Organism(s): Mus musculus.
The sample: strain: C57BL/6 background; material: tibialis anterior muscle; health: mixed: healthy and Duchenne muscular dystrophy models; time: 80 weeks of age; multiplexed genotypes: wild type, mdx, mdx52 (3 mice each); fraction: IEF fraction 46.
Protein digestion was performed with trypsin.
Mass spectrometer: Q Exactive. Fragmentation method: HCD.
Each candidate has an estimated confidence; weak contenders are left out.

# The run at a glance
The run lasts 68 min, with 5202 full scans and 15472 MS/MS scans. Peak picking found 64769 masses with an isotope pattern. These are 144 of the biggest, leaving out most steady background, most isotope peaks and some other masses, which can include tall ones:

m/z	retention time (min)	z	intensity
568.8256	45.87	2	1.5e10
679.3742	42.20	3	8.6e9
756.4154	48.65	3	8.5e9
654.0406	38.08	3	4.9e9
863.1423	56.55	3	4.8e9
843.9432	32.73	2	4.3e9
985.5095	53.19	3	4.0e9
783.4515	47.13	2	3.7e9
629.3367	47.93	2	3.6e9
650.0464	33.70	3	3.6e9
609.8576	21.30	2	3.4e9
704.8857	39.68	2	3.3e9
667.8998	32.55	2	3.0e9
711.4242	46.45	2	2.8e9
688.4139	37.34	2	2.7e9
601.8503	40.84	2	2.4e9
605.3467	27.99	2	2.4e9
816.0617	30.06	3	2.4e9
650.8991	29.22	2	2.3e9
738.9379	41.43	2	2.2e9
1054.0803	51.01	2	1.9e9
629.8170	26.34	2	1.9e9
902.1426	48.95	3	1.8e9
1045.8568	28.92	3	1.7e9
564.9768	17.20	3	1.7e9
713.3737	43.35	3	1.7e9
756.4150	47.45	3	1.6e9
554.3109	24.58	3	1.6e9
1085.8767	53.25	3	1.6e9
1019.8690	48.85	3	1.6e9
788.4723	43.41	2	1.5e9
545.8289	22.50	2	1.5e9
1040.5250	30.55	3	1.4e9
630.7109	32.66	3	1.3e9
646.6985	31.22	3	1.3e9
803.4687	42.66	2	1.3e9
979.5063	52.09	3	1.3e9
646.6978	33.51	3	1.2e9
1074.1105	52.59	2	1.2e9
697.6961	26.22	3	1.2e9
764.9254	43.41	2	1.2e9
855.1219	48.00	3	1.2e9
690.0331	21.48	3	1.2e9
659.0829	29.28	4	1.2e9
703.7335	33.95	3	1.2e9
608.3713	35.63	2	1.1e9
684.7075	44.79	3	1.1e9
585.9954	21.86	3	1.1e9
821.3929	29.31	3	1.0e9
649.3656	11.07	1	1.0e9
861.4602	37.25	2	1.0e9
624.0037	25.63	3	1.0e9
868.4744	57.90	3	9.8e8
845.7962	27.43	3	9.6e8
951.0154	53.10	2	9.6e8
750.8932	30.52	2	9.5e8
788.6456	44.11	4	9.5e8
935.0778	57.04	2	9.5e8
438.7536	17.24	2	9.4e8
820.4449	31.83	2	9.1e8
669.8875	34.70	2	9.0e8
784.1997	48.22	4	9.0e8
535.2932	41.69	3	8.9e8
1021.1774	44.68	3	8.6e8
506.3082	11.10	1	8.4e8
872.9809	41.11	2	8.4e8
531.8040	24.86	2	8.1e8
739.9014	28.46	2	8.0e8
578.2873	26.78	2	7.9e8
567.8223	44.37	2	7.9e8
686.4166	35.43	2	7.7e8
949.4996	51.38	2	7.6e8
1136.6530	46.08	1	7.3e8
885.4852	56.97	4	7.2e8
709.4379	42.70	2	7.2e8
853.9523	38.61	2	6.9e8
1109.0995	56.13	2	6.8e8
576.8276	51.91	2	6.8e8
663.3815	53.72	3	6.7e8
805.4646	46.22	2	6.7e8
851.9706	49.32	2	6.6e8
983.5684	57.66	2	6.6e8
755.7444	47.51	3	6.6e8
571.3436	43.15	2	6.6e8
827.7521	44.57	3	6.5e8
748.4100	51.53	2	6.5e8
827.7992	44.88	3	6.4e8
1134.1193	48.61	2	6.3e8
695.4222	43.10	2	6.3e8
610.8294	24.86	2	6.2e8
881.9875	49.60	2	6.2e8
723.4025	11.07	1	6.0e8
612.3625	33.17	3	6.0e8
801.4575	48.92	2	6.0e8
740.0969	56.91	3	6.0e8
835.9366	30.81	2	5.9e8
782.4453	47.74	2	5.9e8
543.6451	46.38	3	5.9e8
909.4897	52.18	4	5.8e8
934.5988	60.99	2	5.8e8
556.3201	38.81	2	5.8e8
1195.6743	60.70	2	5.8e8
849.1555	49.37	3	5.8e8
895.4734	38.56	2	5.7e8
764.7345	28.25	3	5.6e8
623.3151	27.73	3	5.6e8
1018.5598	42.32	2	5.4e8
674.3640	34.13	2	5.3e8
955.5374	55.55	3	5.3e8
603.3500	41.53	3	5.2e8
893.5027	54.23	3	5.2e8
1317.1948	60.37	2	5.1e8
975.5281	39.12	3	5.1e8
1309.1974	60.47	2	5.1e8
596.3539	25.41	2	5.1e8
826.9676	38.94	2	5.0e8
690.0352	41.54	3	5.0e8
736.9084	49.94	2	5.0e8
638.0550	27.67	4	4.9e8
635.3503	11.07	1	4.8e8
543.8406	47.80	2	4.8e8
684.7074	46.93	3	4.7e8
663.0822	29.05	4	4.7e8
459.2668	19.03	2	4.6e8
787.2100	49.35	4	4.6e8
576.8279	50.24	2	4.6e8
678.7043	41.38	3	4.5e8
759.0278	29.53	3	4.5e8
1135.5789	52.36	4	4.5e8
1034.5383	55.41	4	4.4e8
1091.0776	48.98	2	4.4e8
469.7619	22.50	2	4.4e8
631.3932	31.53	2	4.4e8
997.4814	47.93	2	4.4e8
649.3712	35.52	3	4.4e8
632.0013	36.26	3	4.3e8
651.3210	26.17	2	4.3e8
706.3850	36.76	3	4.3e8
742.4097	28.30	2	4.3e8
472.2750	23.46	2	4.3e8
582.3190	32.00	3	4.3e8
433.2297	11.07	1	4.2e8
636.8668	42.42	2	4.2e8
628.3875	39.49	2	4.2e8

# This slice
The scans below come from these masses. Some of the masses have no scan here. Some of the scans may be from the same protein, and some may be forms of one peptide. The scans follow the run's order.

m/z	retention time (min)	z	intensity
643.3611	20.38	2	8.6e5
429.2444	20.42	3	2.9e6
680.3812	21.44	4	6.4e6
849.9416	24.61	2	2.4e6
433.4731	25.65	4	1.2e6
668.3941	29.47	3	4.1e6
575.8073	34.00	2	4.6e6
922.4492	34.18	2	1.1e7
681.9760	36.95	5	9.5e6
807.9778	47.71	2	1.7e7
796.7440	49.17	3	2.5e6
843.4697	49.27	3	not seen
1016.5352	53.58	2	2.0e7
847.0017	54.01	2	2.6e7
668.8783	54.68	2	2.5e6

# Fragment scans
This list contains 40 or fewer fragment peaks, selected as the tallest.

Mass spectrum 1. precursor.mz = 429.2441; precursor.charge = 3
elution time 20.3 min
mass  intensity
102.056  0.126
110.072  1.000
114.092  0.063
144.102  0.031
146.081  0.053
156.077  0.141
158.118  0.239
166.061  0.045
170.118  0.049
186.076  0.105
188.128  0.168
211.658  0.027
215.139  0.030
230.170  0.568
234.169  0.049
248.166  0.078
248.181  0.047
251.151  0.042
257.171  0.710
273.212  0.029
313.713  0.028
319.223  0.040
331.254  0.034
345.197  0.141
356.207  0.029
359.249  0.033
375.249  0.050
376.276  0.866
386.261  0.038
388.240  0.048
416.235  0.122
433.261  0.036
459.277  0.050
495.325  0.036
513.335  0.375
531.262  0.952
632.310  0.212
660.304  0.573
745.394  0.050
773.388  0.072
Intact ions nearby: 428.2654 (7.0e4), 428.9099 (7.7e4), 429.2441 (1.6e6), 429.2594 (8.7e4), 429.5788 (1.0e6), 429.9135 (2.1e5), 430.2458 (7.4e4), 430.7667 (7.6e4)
Identified fragments:
376.276: y1
513.335: y2
257.171: y2^2
313.713: y3^2
345.197: b1
416.235: b2
531.262: b3
660.304: b4
773.388: b5
359.249: y1-17
495.325: y2-18
388.240: a2
632.310: a4
745.394: a5
251.151: internal IH
102.056: E immonium
110.072: H immonium
230.170: intact tag
Putative peptide: [TMT6plex]-DADEIHK[TMT6plex] - 85%; [TMT6plex]-DADELHK[TMT6plex] - 15%
These differ only by I and L, which have the same mass.

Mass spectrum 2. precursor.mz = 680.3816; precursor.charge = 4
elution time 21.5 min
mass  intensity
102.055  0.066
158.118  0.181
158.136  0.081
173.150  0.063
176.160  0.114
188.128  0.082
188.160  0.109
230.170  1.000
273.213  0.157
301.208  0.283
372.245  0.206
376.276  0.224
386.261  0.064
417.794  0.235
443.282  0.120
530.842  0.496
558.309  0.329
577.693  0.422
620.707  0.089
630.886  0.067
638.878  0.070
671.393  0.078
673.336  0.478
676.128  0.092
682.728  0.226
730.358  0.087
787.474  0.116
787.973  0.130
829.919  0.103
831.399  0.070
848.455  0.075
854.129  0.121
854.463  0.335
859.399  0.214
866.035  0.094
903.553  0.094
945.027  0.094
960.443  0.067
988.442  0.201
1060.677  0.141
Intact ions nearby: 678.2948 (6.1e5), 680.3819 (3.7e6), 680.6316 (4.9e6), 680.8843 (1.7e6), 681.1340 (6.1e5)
Identified fragments:
376.276: y1
417.794: y3^2
1060.677: y5
530.842: y5^2
638.878: y7^2
866.035: y9^2
577.693: y9^3
620.707: y10^3
682.728: y12^3
301.208: b1
372.245: b2
443.282: b3
558.309: b4
673.336: b5
730.358: b6
859.399: b7
988.442: b8
829.919: b12^2
273.213: a1
960.443: a8
676.128: precursor-17^4
671.393: internal EPK[TMT6plex]S
102.055: E immonium
230.170: intact tag
Putative peptide: [TMT6plex]-AAADDGEEPK[TMT6plex]SEPETK[TMT6plex]K[TMT6plex] - 99%

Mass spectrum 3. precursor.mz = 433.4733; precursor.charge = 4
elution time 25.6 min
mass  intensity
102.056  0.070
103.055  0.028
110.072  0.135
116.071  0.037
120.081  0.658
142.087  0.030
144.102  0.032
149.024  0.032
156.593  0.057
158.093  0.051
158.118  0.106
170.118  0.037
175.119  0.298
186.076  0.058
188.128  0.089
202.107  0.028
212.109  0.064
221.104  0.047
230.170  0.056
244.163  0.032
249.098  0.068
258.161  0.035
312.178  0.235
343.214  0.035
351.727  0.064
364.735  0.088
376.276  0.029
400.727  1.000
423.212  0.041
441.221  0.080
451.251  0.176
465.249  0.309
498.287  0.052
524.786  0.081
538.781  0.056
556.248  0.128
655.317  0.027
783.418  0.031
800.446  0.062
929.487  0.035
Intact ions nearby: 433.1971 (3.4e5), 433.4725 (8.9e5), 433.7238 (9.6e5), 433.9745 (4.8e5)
Identified fragments:
175.119: y1
312.178: y2
156.593: y2^2
441.221: y3
556.248: y4
655.317: y5
258.161: b2^2
343.214: b4^2
800.446: b5
400.727: b5^2
929.487: b6
465.249: b6^2
538.781: b7^2
158.093: y1-17
423.212: y3-18
212.109: y3-18^2
498.287: b2-17
783.418: b5-17
102.056: E immonium
110.072: H immonium
120.081: F immonium
230.170: intact tag
Putative peptide: [TMT6plex]-RELGDEFVDEHR - 99%

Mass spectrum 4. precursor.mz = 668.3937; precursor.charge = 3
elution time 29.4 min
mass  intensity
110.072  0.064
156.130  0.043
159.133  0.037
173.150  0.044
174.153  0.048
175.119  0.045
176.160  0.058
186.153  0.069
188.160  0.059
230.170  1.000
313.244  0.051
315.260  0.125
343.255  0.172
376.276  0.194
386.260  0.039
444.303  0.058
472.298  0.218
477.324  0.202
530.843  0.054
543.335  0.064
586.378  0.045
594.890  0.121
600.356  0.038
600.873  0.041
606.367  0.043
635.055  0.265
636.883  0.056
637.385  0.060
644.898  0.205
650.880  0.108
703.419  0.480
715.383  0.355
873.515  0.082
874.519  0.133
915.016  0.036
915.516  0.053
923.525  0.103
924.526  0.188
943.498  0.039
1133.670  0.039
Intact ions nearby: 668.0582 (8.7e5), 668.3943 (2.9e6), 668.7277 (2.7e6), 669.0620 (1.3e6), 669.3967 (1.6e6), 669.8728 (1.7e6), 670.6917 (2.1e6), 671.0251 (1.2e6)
Identified fragments:
376.276: y1
477.324: y2
606.367: y3
703.419: y4
530.843: y5^2
644.898: y6^2
343.255: b1
472.298: b2
543.335: b3
600.356: b4
715.383: b5
943.498: b6
650.880: b7^2
315.260: a1
444.303: a2
586.378: internal K[Succinyl]K[TMT6plex]
230.170: intact tag
Putative peptide: [TMT6plex]-LEAGDK[Succinyl]K[TMT6plex]PETK[TMT6plex] - 90%

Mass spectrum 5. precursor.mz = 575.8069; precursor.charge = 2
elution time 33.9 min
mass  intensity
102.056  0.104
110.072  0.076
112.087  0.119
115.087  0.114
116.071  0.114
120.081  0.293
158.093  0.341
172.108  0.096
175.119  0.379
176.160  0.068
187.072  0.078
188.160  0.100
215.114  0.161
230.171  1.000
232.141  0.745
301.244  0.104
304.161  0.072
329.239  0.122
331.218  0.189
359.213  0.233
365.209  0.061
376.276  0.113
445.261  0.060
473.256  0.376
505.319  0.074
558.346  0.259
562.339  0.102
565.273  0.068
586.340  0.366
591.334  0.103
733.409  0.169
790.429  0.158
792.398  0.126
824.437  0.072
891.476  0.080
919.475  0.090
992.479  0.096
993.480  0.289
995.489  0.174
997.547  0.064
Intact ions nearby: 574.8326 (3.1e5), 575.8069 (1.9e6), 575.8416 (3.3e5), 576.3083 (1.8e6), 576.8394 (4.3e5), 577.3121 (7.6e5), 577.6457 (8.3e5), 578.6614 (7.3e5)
Identified fragments:
175.119: y1
232.141: y2
565.273: y5
792.398: y7
359.213: b1
473.256: b2
586.340: b3
733.409: b4
790.429: b5
919.475: b6
158.093: y1-17
215.114: y2-17
331.218: a1
445.261: a2
558.346: a3
891.476: a6
187.072: internal GE
102.056: E immonium
112.087: R-17 immonium
120.081: F immonium
230.171: intact tag
Putative peptide: [TMT6plex]-ENIFGEGR - 99%

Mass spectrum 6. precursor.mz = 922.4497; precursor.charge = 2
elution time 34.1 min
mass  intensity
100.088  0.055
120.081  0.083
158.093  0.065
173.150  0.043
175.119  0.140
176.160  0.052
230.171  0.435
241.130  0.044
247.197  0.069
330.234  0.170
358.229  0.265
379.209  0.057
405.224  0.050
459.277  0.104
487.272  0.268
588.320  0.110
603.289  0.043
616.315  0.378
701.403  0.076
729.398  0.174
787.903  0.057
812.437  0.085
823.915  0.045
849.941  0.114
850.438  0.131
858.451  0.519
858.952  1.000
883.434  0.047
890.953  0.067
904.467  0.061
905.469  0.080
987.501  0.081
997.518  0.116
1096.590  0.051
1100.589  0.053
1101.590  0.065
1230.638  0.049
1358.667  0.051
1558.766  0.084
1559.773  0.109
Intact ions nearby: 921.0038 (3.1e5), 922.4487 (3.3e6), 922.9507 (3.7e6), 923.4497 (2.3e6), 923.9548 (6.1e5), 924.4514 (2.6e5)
Identified fragments:
175.119: y1
358.229: b1
487.272: b2
616.315: b3
729.398: b4
158.093: y1-17
405.224: y3-64
904.467: y8-64
812.437: b5-64
997.518: b7-64
1096.590: b8-64
330.234: a1
459.277: a2
588.320: a3
701.403: a4
120.081: F immonium
230.171: intact tag
Putative peptide: [TMT6plex]-QEELM[Oxidation]GQVNTFM[Oxidation]R - 90%

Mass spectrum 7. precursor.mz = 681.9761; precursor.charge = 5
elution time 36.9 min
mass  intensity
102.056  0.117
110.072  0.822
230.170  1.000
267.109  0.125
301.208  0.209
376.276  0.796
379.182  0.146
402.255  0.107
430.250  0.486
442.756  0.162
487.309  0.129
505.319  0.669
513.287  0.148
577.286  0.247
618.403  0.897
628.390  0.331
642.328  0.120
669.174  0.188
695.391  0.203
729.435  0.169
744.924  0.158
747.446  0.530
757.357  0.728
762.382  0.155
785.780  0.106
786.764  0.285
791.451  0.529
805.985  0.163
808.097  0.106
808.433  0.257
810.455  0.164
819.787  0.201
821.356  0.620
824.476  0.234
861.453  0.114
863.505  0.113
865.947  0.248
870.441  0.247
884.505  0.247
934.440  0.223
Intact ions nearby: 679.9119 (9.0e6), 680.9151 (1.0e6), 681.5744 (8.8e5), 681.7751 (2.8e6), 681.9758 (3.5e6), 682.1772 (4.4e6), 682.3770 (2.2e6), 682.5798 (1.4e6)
Identified fragments:
376.276: y1
505.319: y2
618.403: y3
747.446: y4
884.505: y5
442.756: y5^2
805.985: y10^2
863.505: y11^2
791.451: y15^3
824.476: y16^3
301.208: b1
430.250: b2
577.286: b3
821.356: b5
934.440: b6
808.097: b16^3
487.309: y2-18
729.435: y4-18
513.287: b3-64
642.328: b4-64
757.357: b5-64
870.441: b6-64
402.255: a2
267.109: internal HE
102.056: E immonium
110.072: H immonium
230.170: intact tag
808.433: b16^3+i
Putative peptide: [TMT6plex]-AEM[Oxidation]EDLVSSK[TMT6plex]DDVGK[TMT6plex]NVHELEK[TMT6plex] picked at isotope +1 - 99%

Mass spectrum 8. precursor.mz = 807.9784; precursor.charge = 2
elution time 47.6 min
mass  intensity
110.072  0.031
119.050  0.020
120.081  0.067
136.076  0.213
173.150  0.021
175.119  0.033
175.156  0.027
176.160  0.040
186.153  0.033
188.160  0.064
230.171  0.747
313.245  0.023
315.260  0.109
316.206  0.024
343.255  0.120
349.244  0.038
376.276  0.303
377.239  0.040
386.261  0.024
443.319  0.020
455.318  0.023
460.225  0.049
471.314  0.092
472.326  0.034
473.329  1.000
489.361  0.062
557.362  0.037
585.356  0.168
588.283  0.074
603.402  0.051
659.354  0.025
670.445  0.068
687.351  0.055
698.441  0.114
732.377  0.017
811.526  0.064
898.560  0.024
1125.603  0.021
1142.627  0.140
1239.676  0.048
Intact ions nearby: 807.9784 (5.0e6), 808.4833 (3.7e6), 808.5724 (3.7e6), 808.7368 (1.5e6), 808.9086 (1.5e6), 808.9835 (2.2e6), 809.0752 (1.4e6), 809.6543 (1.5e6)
Identified fragments:
376.276: y1
473.329: y2
343.255: b1
471.314: b2
585.356: b3
698.441: b4
811.526: b5
898.560: b6
1142.627: b8
1239.676: b9
455.318: y2-18
1125.603: b8-17
315.260: a1
443.319: a2
557.362: a3
670.445: a4
230.171: intact tag
Putative peptide: [TMT6plex]-IQNILSEDPK[TMT6plex] - 99%

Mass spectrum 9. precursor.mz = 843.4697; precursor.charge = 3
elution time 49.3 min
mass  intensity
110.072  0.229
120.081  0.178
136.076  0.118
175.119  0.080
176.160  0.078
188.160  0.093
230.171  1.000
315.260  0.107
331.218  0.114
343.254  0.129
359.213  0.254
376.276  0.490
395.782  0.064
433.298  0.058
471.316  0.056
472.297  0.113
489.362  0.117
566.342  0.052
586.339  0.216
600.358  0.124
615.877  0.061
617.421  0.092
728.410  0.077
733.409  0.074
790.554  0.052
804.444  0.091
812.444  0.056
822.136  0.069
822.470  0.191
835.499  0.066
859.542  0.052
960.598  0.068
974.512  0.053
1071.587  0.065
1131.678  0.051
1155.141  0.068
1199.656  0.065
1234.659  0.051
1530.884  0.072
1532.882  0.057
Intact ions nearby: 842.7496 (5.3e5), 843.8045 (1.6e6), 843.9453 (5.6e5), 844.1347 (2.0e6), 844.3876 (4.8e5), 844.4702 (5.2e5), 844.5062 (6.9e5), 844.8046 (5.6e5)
Identified fragments:
376.276: y1
790.554: y3
395.782: y3^2
343.254: b1
471.316: b2
586.339: b3
733.409: b4
804.444: b5
1234.659: b9
1131.678: y6-64
974.512: b7-18
315.260: a1
822.136: precursor-64^3
120.081: F immonium
230.171: intact tag
822.470: precursor-64^3+i
Putative peptide: [TMT6plex]-LQDFASTIEVM[Oxidation]EEGK[TMT6plex]K[TMT6plex] - 99%

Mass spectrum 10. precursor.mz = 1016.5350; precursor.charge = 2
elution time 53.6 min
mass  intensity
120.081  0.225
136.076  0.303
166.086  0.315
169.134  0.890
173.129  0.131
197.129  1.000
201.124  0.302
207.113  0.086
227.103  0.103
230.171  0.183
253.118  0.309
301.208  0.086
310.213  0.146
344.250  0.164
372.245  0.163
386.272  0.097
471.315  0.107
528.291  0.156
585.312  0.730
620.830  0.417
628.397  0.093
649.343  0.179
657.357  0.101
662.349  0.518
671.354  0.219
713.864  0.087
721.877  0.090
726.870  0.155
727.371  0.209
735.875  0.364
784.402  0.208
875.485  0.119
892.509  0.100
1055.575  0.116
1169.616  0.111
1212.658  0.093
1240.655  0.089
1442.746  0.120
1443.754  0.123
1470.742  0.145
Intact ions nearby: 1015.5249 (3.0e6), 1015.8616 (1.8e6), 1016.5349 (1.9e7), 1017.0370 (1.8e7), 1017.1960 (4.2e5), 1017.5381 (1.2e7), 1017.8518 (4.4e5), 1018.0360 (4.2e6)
Identified fragments:
166.086: y1
253.118: y2
386.272: b1
628.397: b3
892.509: b5
1055.575: b6
1169.616: b7
585.312: b7^2
1240.655: b8
620.830: b8^2
671.354: b9^2
1470.742: b10
735.875: b10^2
784.402: b11^2
875.485: b5-17
662.349: b9-18^2
726.870: b10-18^2
1212.658: a8
1442.746: a10
169.134: internal PV-28
173.129: internal IS-28
197.129: internal PV
201.124: internal IS
227.103: internal EP
310.213: internal PVI
120.081: F immonium
136.076: Y immonium
230.171: intact tag
727.371: b10-18^2+i
1443.754: a10+i
Putative peptide: [TMT6plex]-RLETYYNATEPVISF - 99%

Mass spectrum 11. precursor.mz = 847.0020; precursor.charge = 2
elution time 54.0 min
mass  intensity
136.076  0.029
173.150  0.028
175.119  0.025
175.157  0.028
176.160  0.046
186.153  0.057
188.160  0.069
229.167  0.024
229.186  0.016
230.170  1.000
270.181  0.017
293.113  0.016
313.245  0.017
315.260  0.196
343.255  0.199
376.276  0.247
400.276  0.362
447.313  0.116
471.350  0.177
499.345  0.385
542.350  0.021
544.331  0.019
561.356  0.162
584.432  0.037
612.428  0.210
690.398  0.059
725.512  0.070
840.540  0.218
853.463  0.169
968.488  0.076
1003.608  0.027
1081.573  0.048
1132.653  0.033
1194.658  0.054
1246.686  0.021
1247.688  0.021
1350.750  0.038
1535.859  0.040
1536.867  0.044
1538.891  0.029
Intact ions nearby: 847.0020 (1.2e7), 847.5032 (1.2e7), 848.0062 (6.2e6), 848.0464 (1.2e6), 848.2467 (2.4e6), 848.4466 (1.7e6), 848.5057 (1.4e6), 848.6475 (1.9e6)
Identified fragments:
376.276: y1
447.313: y2
561.356: y3
690.398: y4
853.463: y5
968.488: y6
1081.573: y7
1194.658: y8
1350.750: y10
343.255: b1
400.276: b2
499.345: b3
612.428: b4
725.512: b5
840.540: b6
1003.608: b7
1132.653: b8
1246.686: b9
544.331: y3-17
315.260: a1
471.350: a3
584.432: a4
270.181: internal GVL
293.113: internal YE
136.076: Y immonium
230.170: intact tag
1247.688: b9+i
Putative peptide: [TMT6plex]-IGVLLDYENAK[TMT6plex] - 99%

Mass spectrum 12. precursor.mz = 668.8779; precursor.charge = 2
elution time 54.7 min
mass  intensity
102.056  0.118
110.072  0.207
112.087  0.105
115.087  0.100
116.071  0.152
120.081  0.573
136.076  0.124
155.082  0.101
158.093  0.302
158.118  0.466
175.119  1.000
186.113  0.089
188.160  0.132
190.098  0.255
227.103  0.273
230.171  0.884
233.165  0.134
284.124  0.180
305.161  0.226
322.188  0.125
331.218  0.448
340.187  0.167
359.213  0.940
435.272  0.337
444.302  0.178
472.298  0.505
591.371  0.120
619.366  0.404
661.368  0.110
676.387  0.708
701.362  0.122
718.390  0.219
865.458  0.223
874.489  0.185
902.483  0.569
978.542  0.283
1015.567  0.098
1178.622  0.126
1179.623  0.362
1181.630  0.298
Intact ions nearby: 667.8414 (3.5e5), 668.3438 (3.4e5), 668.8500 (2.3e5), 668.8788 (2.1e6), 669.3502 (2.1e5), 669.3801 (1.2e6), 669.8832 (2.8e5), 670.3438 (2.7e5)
Identified fragments:
175.119: y1
322.188: y2
435.272: y3
661.368: y5
718.390: y6
865.458: y7
978.542: y8
359.213: b1
472.298: b2
619.366: b3
676.387: b4
902.483: b6
1015.567: b7
158.093: y1-17
305.161: y2-17
701.362: y6-17
331.218: a1
444.302: a2
591.371: a3
874.489: a6
155.082: internal GP
227.103: internal PE
284.124: internal GPE
340.187: internal PEL
102.056: E immonium
112.087: R-17 immonium
120.081: F immonium
230.171: intact tag
Putative peptide: [TMT6plex]-ELFGPELFR - 99%

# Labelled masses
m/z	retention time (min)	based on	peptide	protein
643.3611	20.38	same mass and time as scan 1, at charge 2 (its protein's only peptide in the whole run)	[TMT6plex]-DADEIHK[TMT6plex]	As3mt (or a close relative) (rests on one peptide)
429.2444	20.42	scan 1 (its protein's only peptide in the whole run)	[TMT6plex]-DADEIHK[TMT6plex]	As3mt (or a close relative) (rests on one peptide)
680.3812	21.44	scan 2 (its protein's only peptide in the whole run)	[TMT6plex]-AAADDGEEPK[TMT6plex]SEPETK[TMT6plex]K[TMT6plex]	Apex1 (rests on one peptide)
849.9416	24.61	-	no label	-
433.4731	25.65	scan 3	[TMT6plex]-RELGDEFVDEHR	Fsd2
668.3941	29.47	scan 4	[TMT6plex]-LEAGDK[Succinyl]K[TMT6plex]PETK[TMT6plex]	Ndufs3
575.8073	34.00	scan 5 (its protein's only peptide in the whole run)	[TMT6plex]-ENIFGEGR	Prkcd (rests on one peptide)
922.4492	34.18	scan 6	[TMT6plex]-QEELM[Oxidation]GQVNTFM[Oxidation]R	Dguok
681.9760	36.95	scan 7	[TMT6plex]-AEM[Oxidation]EDLVSSK[TMT6plex]DDVGK[TMT6plex]NVHELEK[TMT6plex] picked at isotope +1	Myh11
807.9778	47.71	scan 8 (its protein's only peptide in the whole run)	[TMT6plex]-IQNILSEDPK[TMT6plex]	Pon1 (rests on one peptide)
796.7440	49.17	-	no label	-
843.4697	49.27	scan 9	[TMT6plex]-LQDFASTIEVM[Oxidation]EEGK[TMT6plex]K[TMT6plex]	Myh11
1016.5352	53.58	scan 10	[TMT6plex]-RLETYYNATEPVISF	Ak1
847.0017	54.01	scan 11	[TMT6plex]-IGVLLDYENAK[TMT6plex]	Fsd2
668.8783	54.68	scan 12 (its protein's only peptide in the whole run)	[TMT6plex]-ELFGPELFR	Rfc4 (rests on one peptide)

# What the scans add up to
- Scans 3 and 11: 2 peptides of Fibronectin type III and SPRY domain-containing protein 2 (Fsd2, Q8BZ52). These scans cover residues 55-66 and 656-666 of its 716 residues.
- Scans 7 and 9: 2 peptides of Myosin-11 (Myh11, O08638). These scans cover residues 1380-1395 and 1511-1532 of its 1972 residues.